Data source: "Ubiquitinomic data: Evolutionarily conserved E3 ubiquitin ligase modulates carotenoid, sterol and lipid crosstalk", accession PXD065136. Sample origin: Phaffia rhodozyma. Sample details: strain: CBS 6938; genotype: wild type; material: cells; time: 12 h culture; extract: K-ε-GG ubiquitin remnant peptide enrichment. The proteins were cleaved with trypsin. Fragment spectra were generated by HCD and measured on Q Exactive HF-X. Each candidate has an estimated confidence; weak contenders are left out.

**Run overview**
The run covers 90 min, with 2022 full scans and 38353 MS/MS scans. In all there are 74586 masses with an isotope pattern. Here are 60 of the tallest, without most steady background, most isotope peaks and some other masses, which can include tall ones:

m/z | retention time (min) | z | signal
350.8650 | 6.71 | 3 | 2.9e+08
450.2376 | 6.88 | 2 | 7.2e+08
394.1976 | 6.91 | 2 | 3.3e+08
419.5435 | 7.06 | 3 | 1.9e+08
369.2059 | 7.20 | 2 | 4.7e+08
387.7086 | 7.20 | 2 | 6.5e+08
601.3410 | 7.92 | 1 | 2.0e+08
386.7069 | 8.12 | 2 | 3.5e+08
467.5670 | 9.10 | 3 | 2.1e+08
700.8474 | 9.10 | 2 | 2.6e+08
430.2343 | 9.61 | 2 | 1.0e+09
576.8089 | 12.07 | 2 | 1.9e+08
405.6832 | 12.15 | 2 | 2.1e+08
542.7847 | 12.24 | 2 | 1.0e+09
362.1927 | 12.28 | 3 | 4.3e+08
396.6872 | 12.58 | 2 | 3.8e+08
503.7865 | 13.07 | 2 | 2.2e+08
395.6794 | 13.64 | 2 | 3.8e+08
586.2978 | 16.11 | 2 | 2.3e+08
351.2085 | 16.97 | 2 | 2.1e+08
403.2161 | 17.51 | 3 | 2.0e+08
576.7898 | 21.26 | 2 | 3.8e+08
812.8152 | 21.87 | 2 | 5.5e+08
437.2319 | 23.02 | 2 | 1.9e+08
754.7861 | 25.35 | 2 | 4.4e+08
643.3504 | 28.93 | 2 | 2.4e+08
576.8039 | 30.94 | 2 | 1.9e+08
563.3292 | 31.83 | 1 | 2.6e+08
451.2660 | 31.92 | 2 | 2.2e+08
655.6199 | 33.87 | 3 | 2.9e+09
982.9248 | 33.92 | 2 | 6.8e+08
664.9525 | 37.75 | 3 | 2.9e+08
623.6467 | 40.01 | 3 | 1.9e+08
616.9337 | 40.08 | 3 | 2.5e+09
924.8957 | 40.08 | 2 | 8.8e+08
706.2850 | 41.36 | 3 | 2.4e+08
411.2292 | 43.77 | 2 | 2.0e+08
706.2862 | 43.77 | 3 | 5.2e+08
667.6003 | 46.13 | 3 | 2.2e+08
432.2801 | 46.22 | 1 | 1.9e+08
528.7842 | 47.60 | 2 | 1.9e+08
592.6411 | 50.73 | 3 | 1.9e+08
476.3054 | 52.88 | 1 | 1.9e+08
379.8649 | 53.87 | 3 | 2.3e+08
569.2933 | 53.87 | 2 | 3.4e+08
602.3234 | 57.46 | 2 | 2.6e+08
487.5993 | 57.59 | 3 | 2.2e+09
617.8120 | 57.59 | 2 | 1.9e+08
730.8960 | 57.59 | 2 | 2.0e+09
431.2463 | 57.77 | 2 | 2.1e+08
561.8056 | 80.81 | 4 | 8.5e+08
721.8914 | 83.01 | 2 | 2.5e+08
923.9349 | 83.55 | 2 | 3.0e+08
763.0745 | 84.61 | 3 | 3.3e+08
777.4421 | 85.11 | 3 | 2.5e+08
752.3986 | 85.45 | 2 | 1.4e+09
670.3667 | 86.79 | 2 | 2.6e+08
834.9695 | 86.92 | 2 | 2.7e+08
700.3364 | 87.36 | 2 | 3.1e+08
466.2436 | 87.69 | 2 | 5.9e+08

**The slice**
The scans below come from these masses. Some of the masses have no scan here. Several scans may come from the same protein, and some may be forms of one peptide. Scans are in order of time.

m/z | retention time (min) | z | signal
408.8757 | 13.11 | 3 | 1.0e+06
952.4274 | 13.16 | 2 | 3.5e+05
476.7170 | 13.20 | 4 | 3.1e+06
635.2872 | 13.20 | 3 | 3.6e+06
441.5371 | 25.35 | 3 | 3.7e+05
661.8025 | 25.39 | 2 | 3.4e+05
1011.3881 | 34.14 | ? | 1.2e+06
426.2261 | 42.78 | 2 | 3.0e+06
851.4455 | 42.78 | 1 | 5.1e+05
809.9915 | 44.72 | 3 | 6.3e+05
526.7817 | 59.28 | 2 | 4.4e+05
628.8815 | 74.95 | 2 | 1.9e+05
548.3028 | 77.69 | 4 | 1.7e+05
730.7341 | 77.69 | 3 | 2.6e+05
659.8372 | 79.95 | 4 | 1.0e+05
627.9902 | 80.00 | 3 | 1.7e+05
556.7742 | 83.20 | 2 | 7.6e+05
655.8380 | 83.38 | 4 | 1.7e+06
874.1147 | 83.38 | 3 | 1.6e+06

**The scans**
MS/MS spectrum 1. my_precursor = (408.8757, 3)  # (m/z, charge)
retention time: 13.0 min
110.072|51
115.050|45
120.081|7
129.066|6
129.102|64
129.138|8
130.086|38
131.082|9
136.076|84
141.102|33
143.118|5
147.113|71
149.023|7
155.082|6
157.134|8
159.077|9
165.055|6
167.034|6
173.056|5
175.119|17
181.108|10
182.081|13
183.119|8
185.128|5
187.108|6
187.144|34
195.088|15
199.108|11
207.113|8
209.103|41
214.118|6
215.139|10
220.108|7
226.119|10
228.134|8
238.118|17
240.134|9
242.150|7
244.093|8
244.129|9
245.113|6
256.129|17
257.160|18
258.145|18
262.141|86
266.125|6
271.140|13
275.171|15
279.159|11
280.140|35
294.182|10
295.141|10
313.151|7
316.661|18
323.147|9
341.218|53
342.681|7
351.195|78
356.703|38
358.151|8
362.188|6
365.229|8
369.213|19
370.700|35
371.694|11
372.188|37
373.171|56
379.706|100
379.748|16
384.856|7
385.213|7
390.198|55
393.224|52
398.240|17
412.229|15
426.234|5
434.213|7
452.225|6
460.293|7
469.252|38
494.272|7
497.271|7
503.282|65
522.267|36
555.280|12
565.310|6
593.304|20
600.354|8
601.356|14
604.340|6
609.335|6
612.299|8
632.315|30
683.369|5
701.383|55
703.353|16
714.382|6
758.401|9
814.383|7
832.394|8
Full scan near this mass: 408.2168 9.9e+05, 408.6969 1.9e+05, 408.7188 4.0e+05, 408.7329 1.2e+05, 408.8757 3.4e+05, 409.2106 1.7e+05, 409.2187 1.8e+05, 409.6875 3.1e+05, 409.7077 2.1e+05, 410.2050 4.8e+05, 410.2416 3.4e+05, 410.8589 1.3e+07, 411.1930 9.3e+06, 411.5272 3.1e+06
Peak annotations:
* 147.11 = y(1)
* 275.17 = y(2)
* 412.23 = y(3)
* 469.25 = y(4)
* 632.32 = y(5)
* 316.66 = y(5)++
* 703.35 = y(6)
* 832.39 = y(7)
* 209.10 = b(2)
* 280.14 = b(3)
* 393.22 = b(4)
* 522.27 = b(5)
* 593.30 = b(6)
* 129.10 = y(1)-H2O
* 130.09 = y(1)-NH3
* 257.16 = y(2)-H2O
* 258.15 = y(2)-NH3
* 452.23 = y(4)-NH3
* 814.38 = y(7)-H2O
* 181.11 = a(2)
* 365.23 = a(4)
* 494.27 = a(5)
* 565.31 = a(6)
* 323.15 = int. GHQ
* 358.15 = int. YGH
* 110.07 = imm(H)
* 136.08 = imm(Y)
Top hit: HAAIEAYGHQK (confidence 0.99)

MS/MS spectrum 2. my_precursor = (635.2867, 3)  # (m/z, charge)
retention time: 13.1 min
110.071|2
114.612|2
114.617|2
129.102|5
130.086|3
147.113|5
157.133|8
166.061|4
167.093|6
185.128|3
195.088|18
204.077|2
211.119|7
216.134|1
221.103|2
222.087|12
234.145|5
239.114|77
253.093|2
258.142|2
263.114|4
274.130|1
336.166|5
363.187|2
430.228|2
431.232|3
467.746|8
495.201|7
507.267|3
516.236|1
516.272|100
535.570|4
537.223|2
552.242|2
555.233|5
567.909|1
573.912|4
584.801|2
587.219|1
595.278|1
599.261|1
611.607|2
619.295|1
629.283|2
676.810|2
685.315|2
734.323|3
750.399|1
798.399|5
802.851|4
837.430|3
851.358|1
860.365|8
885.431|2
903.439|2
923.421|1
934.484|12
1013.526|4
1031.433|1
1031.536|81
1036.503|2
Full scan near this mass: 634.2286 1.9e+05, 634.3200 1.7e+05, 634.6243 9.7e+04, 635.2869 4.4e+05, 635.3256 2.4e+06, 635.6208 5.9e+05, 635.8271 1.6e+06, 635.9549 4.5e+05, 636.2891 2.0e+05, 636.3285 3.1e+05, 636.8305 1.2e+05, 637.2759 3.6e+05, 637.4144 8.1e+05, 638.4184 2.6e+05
Peak annotations:
* 147.11 = y(1)
* 363.19 = y(3)
* 595.28 = y(5)
* 619.30 = y(9)++
* 676.81 = y(10)++
* 734.32 = y(11)++
* 802.85 = y(12)++
* 535.57 = y(12)+++
* 860.37 = y(13)++
* 573.91 = y(13)+++
* 611.61 = y(14)+++
* 185.13 = b(2)
* 552.24 = b(5)
* 129.10 = y(1)-H2O
* 130.09 = y(1)-NH3
* 258.14 = y(2)-H2O
* 851.36 = y(13)-H2O++
* 157.13 = a(2)
* 629.28 = precursor-H2O+++
* 110.07 = imm(H)
Top hit: ALDHDDRDEK[+114.0429]TMSEK (confidence 0.90)
Probable second peptide in the scan: THPPSGSSTALSK (2+, m/z 635.33): y(2) 234.15, b(2) 239.11, b(3) 336.17, y(8) 750.40, y(9) 837.43, b(10) 923.42, y(10) 934.48, y(11) 1031.54, b(11) 1036.50

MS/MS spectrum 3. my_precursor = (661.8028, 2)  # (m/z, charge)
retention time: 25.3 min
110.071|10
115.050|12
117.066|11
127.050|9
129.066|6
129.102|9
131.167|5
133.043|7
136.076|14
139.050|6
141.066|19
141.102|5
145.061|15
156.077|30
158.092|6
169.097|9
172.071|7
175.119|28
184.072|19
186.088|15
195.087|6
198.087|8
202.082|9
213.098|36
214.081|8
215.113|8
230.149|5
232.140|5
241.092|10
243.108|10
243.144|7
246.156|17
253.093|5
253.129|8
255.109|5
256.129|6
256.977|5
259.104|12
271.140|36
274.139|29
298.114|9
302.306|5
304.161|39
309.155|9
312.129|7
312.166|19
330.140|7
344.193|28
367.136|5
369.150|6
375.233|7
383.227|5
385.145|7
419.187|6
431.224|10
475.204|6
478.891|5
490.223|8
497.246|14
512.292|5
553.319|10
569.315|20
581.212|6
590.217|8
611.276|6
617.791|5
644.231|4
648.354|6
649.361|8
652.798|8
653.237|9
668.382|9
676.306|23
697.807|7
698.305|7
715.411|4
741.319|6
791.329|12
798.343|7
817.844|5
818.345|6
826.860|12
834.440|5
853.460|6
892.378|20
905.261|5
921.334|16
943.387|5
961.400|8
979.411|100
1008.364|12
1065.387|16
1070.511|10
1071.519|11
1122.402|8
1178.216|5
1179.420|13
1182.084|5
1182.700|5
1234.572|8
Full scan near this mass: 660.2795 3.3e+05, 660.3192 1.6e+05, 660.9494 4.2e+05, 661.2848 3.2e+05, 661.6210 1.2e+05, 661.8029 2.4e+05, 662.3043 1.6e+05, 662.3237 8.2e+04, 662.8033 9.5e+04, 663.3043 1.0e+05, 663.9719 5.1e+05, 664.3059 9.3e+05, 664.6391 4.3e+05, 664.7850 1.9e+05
Peak annotations:
* 175.12 = y(1)
* 304.16 = y(2)
* 419.19 = y(3)
* 490.22 = y(4)
* 676.31 = y(5)
* 791.33 = y(6)
* 892.38 = y(7)
* 979.41 = y(8)
* 611.28 = y(9)++
* 344.19 = b(2)
* 431.22 = b(3)
* 158.09 = y(1)-NH3
* 330.14 = y(5)-NH3++
* 961.40 = y(8)-H2O
* 652.80 = precursor-H2O++
Top hit: TK[+114.0429]STDWADER (confidence 0.99)

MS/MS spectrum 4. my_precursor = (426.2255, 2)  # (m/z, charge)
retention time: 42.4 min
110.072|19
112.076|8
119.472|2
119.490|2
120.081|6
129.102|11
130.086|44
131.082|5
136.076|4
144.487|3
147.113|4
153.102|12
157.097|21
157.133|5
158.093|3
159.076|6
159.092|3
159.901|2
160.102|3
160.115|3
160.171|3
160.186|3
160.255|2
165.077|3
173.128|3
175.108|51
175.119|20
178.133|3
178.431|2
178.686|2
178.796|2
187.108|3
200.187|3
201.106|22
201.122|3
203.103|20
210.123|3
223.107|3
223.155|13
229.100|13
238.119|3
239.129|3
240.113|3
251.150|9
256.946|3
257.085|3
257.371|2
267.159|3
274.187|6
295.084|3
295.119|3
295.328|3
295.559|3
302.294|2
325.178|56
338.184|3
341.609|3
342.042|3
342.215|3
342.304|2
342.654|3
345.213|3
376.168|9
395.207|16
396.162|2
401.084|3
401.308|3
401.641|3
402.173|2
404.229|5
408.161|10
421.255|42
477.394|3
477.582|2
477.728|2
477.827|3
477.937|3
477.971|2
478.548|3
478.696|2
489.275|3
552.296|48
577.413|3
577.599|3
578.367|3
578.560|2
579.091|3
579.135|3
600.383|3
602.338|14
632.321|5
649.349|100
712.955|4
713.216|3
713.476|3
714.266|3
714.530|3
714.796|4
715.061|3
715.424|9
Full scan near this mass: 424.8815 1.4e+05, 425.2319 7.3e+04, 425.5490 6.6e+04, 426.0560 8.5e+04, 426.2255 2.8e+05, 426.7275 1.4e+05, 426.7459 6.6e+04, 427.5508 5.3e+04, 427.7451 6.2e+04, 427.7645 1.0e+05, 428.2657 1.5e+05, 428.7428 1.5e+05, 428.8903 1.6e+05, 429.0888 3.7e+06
Peak annotations:
* 175.12 = y(1)
* 274.19 = y(2)
* 421.26 = y(3)
* 552.30 = y(4)
* 649.35 = y(5)
* 325.18 = y(5)++
* 203.10 = b(2)
* 158.09 = y(1)-NH3
* 404.23 = y(3)-NH3
* 632.32 = y(5)-NH3
* 175.11 = a(2)
* 201.11 = int. PM-CO
* 229.10 = int. PM
* 376.17 = int. PMF
* 120.08 = imm(F)
Top hit: TTPMFVR (confidence 0.98)

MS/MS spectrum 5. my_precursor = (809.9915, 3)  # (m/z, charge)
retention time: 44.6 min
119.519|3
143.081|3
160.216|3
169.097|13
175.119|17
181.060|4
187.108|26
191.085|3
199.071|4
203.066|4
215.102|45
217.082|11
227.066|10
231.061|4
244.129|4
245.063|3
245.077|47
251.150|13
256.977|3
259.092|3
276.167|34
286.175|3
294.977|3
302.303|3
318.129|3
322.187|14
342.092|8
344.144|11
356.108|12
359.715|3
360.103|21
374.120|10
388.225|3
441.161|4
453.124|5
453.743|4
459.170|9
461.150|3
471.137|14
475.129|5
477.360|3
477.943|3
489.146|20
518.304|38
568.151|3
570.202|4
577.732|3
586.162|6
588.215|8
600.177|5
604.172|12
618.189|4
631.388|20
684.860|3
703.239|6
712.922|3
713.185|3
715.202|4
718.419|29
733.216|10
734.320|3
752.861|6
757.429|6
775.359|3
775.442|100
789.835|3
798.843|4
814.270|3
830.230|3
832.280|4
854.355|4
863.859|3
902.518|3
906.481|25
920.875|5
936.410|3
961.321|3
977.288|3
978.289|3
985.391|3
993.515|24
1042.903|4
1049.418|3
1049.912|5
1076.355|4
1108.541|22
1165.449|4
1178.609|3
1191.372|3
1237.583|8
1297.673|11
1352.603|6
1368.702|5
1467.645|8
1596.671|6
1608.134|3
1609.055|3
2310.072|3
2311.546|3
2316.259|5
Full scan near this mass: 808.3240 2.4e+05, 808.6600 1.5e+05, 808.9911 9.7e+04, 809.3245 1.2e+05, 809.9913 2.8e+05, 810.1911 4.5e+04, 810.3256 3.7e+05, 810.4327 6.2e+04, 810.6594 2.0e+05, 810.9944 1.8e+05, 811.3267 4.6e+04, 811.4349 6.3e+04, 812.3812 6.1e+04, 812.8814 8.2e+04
Peak annotations:
* 175.12 = y(1)
* 276.17 = y(2)
* 518.30 = y(3)
* 631.39 = y(4)
* 718.42 = y(5)
* 359.72 = y(5)++
* 775.44 = y(6)
* 388.23 = y(6)++
* 906.48 = y(7)
* 453.74 = y(7)++
* 993.52 = y(8)
* 1108.54 = y(9)
* 1237.58 = y(10)
* 1352.60 = y(11)
* 1467.65 = y(12)
* 734.32 = y(12)++
* 1596.67 = y(13)
* 798.84 = y(13)++
* 920.88 = y(15)++
* 985.39 = y(16)++
* 1042.90 = y(17)++
* 215.10 = b(2)
* 344.14 = b(3)
* 459.17 = b(4)
* 588.22 = b(5)
* 703.24 = b(6)
* 832.28 = b(7)
* 961.32 = b(8)
* 1076.36 = b(9)
* 1191.37 = b(10)
* 757.43 = y(6)-H2O
* 789.84 = y(13)-H2O++
* 854.36 = y(14)-H2O++
* 441.16 = b(4)-H2O
* 570.20 = b(5)-H2O
* 814.27 = b(7)-H2O
* 187.11 = a(2)
* 203.07 = int. DS
* 217.08 = int. DE-CO
* 227.07 = int. DE-H2O
* 231.06 = int. DD
* 245.08 = int. DE
* 259.09 = int. EE
* 342.09 = int. DED-H2O
* 356.11 = int. EDE-H2O
* 360.10 = int. DED
* 374.12 = int. EDE
* 475.13 = int. DDED
* 489.15 = int. DEDE
Top hit: VDEDEDEEDDEDSMGSLK[+114.0429]TR (confidence 0.99)

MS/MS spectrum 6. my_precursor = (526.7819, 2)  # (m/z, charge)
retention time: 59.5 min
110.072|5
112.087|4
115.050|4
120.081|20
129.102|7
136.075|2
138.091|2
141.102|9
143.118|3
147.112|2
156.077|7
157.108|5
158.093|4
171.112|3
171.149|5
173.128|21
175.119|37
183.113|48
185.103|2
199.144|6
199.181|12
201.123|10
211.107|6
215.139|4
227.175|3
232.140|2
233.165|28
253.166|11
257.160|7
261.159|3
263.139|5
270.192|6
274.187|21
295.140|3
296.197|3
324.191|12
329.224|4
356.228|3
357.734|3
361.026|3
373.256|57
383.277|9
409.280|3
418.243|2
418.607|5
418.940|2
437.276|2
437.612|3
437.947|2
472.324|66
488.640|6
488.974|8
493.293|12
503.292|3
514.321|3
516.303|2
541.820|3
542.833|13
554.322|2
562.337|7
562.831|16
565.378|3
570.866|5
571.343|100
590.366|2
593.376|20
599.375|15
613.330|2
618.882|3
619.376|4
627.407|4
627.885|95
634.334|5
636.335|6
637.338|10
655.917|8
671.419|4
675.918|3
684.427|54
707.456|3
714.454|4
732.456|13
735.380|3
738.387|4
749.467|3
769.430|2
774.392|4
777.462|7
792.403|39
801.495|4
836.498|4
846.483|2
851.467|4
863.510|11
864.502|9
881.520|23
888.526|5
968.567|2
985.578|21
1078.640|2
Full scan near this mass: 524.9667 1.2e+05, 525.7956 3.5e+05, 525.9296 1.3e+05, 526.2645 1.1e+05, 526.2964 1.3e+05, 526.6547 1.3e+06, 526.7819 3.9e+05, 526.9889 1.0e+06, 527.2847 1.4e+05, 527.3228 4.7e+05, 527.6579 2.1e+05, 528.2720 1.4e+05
Peak annotations:
* 175.12 = y(1)
* 503.29 = y(4)
* 634.33 = y(5)
* 735.38 = y(6)
* 792.40 = y(7)
* 261.16 = b(2)
* 157.11 = y(1)-H2O
* 158.09 = y(1)-NH3
* 774.39 = y(7)-H2O
* 233.17 = a(2)
* 112.09 = imm(R-NH3)
* 120.08 = imm(F)
Top hit: FIGTMTLNR (confidence 0.90)

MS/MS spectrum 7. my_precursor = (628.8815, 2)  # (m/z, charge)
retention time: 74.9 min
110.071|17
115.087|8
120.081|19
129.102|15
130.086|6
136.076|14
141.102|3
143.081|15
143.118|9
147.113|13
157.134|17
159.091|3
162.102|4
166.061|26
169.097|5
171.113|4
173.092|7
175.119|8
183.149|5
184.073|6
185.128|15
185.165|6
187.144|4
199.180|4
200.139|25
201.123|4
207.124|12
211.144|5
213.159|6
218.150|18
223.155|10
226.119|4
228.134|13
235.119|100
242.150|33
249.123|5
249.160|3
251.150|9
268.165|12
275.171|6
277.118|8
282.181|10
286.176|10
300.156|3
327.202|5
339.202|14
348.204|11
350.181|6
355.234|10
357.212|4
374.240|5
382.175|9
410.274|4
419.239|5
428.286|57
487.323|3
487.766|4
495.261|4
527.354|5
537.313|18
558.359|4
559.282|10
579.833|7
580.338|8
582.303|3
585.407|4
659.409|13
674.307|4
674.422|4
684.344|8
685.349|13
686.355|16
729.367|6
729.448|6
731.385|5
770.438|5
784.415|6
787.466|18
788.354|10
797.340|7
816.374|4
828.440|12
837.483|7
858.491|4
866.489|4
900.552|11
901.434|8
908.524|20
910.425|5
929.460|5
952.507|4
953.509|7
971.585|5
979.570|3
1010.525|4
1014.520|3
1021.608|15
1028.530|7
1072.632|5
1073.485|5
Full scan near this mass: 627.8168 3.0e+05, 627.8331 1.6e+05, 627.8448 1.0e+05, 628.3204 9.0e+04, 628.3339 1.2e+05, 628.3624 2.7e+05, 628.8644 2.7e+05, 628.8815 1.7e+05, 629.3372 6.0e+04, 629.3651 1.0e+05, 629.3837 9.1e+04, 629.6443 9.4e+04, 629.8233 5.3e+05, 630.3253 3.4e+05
Peak annotations:
* 147.11 = y(1)
* 218.15 = y(2)
* 275.17 = y(3)
* 374.24 = y(4)
* 487.32 = y(5)
* 558.36 = y(6)
* 659.41 = y(7)
* 787.47 = y(8)
* 900.55 = y(9)
* 971.59 = y(10)
* 1072.63 = y(11)
* 185.13 = b(2)
* 286.18 = b(3)
* 357.21 = b(4)
* 770.44 = b(8)
* 129.10 = y(1)-H2O
* 130.09 = y(1)-NH3
* 200.14 = y(2)-H2O
* 201.12 = y(2)-NH3
* 268.17 = b(3)-H2O
* 339.20 = b(4)-H2O
* 866.49 = b(9)-NH3
* 1021.61 = b(11)-H2O
* 157.13 = a(2)
* 228.13 = int. VGA
Top hit: ALTAIQTAIVGAK (confidence 0.99)

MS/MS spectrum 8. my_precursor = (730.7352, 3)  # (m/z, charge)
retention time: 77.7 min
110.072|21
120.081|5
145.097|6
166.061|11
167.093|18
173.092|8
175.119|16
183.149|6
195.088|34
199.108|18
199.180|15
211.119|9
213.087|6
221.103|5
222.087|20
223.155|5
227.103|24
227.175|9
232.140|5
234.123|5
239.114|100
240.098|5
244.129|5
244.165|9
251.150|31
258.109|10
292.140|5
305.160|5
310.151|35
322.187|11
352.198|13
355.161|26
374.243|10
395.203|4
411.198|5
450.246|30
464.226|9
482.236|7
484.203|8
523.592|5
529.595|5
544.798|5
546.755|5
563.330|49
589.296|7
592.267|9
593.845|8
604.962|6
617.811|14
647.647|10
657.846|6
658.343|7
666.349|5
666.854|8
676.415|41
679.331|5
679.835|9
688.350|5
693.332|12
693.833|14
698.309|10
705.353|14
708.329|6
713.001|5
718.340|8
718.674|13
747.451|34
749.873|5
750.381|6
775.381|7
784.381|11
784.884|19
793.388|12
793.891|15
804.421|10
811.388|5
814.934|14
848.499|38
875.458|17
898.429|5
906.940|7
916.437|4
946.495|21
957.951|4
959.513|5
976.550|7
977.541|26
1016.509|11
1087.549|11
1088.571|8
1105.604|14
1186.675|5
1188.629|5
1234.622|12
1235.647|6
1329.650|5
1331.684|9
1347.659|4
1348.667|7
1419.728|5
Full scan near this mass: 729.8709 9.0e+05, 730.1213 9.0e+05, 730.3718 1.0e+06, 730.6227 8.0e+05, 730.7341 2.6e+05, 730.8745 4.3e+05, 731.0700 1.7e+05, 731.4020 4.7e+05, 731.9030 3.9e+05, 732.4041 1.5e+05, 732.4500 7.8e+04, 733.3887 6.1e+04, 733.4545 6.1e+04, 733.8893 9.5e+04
Peak annotations:
* 175.12 = y(1)
* 592.27 = y(5)
* 705.35 = y(6)
* 804.42 = y(7)
* 875.46 = y(8)
* 946.50 = y(9)
* 1188.63 = y(10)
* 814.93 = y(14)++
* 251.15 = b(2)
* 352.20 = b(3)
* 223.16 = a(2)
* 110.07 = imm(H)
Top hit: LHTPIPELTK[+114.0429]AAVLNDTSR (confidence 0.90)

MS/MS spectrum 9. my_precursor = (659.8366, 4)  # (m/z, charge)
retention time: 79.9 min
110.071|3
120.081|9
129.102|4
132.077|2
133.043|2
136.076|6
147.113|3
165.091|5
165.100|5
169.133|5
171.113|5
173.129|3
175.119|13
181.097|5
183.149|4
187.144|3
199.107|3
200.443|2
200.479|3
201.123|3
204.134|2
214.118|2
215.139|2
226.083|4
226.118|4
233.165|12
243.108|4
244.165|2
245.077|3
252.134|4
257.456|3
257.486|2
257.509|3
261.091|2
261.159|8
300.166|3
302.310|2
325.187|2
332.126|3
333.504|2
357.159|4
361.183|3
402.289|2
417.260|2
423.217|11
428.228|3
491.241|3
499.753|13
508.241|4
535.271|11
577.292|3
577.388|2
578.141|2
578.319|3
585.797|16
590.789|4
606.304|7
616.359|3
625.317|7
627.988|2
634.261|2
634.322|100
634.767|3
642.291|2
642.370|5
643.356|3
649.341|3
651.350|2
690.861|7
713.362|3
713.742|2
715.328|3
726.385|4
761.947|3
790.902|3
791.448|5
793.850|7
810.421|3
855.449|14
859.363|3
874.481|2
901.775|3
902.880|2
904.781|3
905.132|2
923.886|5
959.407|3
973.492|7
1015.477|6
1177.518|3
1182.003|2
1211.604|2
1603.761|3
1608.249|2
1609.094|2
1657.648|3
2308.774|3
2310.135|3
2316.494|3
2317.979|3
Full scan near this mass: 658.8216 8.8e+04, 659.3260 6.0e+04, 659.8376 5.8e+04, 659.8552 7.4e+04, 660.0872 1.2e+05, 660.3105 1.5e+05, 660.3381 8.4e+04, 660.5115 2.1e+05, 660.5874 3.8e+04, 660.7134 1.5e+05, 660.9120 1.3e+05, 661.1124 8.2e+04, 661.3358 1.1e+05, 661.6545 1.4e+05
Peak annotations:
* 175.12 = y(1)
* 855.45 = y(7)
* 428.23 = y(7)++
* 1015.48 = y(8)
* 508.24 = y(8)++
* 1211.60 = y(10)
* 606.30 = y(10)++
* 171.11 = b(2)
* 810.42 = b(7)
* 973.49 = b(8)
* 649.34 = b(11)++
* 713.36 = b(12)++
* 642.29 = y(5)-NH3
* 791.45 = y(7)-CH4SO
* 110.07 = imm(H)
* 120.08 = imm(F)
* 133.04 = imm(C(cam))
* 136.08 = imm(Y)
Top hit: LGINFHQYPINQPVC[+57.0215]PVM[+15.9949]SHIR (confidence 0.90)

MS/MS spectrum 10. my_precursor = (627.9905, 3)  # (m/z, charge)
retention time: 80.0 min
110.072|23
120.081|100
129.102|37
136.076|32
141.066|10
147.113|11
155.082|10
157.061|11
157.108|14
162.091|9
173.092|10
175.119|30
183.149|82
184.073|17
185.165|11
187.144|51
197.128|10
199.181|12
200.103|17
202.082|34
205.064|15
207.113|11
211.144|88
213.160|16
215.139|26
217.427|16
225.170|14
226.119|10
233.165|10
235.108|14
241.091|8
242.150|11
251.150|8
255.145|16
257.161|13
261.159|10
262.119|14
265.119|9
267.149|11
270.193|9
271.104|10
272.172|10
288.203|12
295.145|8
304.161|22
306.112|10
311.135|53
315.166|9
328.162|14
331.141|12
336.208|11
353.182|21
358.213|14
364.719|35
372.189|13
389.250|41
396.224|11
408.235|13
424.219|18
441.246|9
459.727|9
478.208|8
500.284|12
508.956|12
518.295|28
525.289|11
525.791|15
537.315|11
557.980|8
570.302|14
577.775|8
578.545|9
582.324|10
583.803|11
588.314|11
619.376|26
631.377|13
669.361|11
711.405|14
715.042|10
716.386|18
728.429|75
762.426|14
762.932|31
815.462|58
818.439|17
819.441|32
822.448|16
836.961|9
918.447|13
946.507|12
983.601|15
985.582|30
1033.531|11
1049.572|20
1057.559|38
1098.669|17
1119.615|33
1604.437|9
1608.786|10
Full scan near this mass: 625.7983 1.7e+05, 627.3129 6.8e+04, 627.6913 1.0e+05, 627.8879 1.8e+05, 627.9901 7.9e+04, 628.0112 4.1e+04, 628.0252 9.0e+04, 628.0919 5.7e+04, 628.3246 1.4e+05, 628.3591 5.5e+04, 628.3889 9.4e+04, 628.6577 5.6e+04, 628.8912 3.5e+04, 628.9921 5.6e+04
Peak annotations:
* 147.11 = y(1)
* 389.25 = y(2)
* 518.30 = y(3)
* 631.38 = y(4)
* 728.43 = y(5)
* 364.72 = y(5)++
* 815.46 = y(6)
* 408.24 = y(6)++
* 946.51 = y(7)
* 1033.53 = y(8)
* 200.10 = b(2)
* 328.16 = b(3)
* 441.25 = b(4)
* 588.31 = b(5)
* 129.10 = y(1)-H2O
* 500.28 = y(3)-H2O
* 711.41 = y(5)-NH3
* 311.14 = b(3)-NH3
* 424.22 = b(4)-NH3
* 570.30 = b(5)-H2O
* 918.45 = b(8)-H2O
* 306.11 = int. SMS
* 582.32 = int. PIEK[+114.0429]
* 120.08 = imm(F)
Top hit: QAQLFFNSMSPIEK[+114.0429]K (confidence 0.95)

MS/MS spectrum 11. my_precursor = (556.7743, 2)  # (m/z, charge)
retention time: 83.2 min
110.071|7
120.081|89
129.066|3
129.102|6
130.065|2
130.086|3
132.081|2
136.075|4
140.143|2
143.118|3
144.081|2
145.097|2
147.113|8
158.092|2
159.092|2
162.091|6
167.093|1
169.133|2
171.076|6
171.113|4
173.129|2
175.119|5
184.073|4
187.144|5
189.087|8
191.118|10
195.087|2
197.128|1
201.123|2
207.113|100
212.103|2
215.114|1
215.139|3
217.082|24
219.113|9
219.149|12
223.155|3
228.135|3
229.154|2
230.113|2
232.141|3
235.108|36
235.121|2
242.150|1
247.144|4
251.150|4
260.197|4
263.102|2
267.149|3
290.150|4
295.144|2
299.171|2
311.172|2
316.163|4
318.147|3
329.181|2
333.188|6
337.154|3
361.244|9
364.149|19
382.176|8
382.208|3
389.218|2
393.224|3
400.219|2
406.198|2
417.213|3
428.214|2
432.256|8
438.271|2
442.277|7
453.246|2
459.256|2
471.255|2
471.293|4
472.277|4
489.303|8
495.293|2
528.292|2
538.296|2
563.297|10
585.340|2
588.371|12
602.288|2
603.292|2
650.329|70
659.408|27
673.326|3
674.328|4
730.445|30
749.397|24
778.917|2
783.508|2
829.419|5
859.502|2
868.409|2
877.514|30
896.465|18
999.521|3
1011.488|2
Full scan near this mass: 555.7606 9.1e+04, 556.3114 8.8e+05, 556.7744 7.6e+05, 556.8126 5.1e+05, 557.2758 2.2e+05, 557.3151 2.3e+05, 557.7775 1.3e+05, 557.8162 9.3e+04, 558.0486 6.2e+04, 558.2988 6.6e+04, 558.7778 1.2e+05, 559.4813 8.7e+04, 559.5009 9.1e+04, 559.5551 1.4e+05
Peak annotations:
* 175.12 = y(1)
* 232.14 = y(2)
* 333.19 = y(3)
* 432.26 = y(4)
* 563.30 = y(5)
* 650.33 = y(6)
* 749.40 = y(7)
* 896.47 = y(8)
* 1011.49 = y(9)
* 217.08 = b(2)
* 364.15 = b(3)
* 158.09 = y(1)-NH3
* 215.11 = y(2)-NH3
* 316.16 = y(3)-NH3
* 189.09 = a(2)
* 318.15 = int. VSM
* 417.21 = int. VSMV
* 120.08 = imm(F)
Top hit: TDFVSMVTGR (confidence 0.99)
Probable second peptide in the scan: SFFAAVQTLK (2+, m/z 556.31): y(1) 147.11, b(2) 235.11, y(2) 260.20, y(3) 361.24, b(3) 382.18, y(4) 489.30, y(5) 588.37, y(6) 659.41, y(7) 730.45, y(8) 877.51

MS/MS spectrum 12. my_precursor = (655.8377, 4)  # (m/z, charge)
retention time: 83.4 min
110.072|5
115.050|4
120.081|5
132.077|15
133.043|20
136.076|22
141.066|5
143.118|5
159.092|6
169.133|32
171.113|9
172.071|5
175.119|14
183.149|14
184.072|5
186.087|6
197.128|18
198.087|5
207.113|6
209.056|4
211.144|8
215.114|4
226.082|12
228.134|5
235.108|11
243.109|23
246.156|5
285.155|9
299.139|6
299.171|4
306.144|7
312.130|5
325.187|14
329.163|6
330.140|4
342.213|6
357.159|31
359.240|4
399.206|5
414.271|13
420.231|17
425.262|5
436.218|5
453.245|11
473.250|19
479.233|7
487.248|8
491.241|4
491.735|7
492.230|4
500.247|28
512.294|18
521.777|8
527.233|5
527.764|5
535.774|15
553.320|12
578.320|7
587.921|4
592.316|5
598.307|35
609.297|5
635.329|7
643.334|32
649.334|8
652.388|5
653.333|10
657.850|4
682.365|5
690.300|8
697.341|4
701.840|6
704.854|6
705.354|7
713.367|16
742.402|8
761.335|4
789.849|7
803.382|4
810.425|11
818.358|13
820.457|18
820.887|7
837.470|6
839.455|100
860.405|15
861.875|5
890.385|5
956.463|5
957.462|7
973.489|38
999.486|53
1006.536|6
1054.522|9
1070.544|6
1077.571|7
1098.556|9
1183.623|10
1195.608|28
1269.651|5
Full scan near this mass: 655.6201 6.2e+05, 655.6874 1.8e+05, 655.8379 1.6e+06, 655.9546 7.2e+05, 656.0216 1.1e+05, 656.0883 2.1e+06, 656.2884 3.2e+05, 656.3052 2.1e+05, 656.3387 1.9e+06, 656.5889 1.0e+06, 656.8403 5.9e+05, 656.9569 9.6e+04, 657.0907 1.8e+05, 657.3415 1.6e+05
Against scan 9, this peptide measures about 16.00 Da lighter. The peaks in common include that scan's b(2), b(7), b(8), b(11)++, b(12)++ and y(1). Moved by the same mass, divided by the ion's charge: scan 9's y(7) to 839.46, y(7)++ to 420.23, y(8) to 999.49, y(8)++ to 500.25, y(10) to 1195.61.
Peak annotations:
* 175.12 = y(1)
* 425.26 = y(3)
* 512.29 = y(4)
* 643.33 = y(5)
* 215.11 = y(5)+++
* 742.40 = y(6)
* 839.46 = y(7)
* 420.23 = y(7)++
* 999.49 = y(8)
* 500.25 = y(8)++
* 1098.56 = y(9)
* 1195.61 = y(10)
* 598.31 = y(10)++
* 399.21 = y(10)+++
* 171.11 = b(2)
* 682.37 = b(6)
* 810.43 = b(7)
* 973.49 = b(8)
* 487.25 = b(8)++
* 1070.54 = b(9)
* 535.77 = b(9)++
* 1183.62 = b(10)
* 592.32 = b(10)++
* 649.33 = b(11)++
* 713.37 = b(12)++
* 491.24 = y(8)-H2O++
* 491.74 = y(8)-NH3++
* 653.33 = y(11)-H2O++
* 956.46 = b(8)-NH3
* 704.85 = b(12)-NH3++
* 143.12 = a(2)
* 169.13 = int. PV-CO
* 183.15 = int. PI-CO
* 197.13 = int. PV
* 211.14 = int. PI
* 228.13 = int. IN
* 285.16 = int. GIN
* 325.19 = int. PIN
* 357.16 = int. PVC[+57.0215]
* 453.25 = int. PINQ
* 527.23 = int. NFHQ
* 110.07 = imm(H)
* 120.08 = imm(F)
* 133.04 = imm(C(cam))
* 136.08 = imm(Y)
* 705.35 = b(12)-NH3++ isotope
Top hit: LGINFHQYPINQPVC[+57.0215]PVMSHIR (confidence 0.99)
Probable second peptide in the scan: GGAGSGGGSC[+57.0215]YGC[+57.0215]GQVGHLAR (3+, m/z 655.62): b(2) 115.05, b(3) 186.09, b(4) 243.11, y(2) 246.16, b(5) 330.14, y(3) 359.24, y(5) 553.32, y(6) 652.39, y(8) 837.47, y(10) 1054.52

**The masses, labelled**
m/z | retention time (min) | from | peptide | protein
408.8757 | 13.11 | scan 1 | HAAIEAYGHQK | Catalase (A0A0F7SEQ8)
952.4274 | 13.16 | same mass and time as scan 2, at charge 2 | ALDHDDRDEK[+114.0429]TMSEK | Na h exchanger 1 (A0A0F7SX46)
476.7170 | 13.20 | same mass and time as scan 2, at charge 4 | ALDHDDRDEK[+114.0429]TMSEK | Na h exchanger 1 (A0A0F7SX46)
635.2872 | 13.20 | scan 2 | ALDHDDRDEK[+114.0429]TMSEK | Na h exchanger 1 (A0A0F7SX46)
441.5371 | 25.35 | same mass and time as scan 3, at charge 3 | TK[+114.0429]STDWADER | Na h exchanger 1 (A0A0F7SX46)
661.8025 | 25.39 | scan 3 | TK[+114.0429]STDWADER | Na h exchanger 1 (A0A0F7SX46)
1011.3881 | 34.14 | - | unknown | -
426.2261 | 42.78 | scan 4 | TTPMFVR | Catalase (A0A0F7SEQ8)
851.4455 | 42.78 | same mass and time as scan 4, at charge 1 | TTPMFVR | Catalase (A0A0F7SEQ8)
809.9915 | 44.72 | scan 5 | VDEDEDEEDDEDSMGSLK[+114.0429]TR | Na h exchanger 1 (A0A0F7SX46)
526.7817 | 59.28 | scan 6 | FIGTMTLNR | Catalase (A0A0F7SEQ8)
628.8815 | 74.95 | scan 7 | ALTAIQTAIVGAK | Catalase (A0A0F7SEQ8)
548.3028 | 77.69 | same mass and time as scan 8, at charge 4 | LHTPIPELTK[+114.0429]AAVLNDTSR | Catalase (A0A0F7SEQ8)
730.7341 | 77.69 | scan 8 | LHTPIPELTK[+114.0429]AAVLNDTSR | Catalase (A0A0F7SEQ8)
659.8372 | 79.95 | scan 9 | LGINFHQYPINQPVC[+57.0215]PVM[+15.9949]SHIR | Catalase (A0A0F7SEQ8)
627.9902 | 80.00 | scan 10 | QAQLFFNSMSPIEK[+114.0429]K | Catalase (A0A0F7SEQ8)
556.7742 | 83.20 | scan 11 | TDFVSMVTGR | Catalase (A0A0F7SEQ8)
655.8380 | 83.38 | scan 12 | LGINFHQYPINQPVC[+57.0215]PVMSHIR | Catalase (A0A0F7SEQ8)
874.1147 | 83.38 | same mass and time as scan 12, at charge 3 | LGINFHQYPINQPVC[+57.0215]PVMSHIR | Catalase (A0A0F7SEQ8)

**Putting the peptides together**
- Scans 1, 4, 6, 7, 8, 9, 10, 11 and 12: 8 peptides of Catalase (A0A0F7SEQ8, Phaffia rhodozyma). These scans cover residues 103-128, 332-340, 386-407, 466-480, 537-546, 569-581 and 637-647 of its 715 residues.
- Scans 2, 3 and 5: 3 peptides of Na h exchanger 1 (A0A0F7SX46, Phaffia rhodozyma). These scans cover residues 502-516, 562-581 and 724-733 of its 937 residues.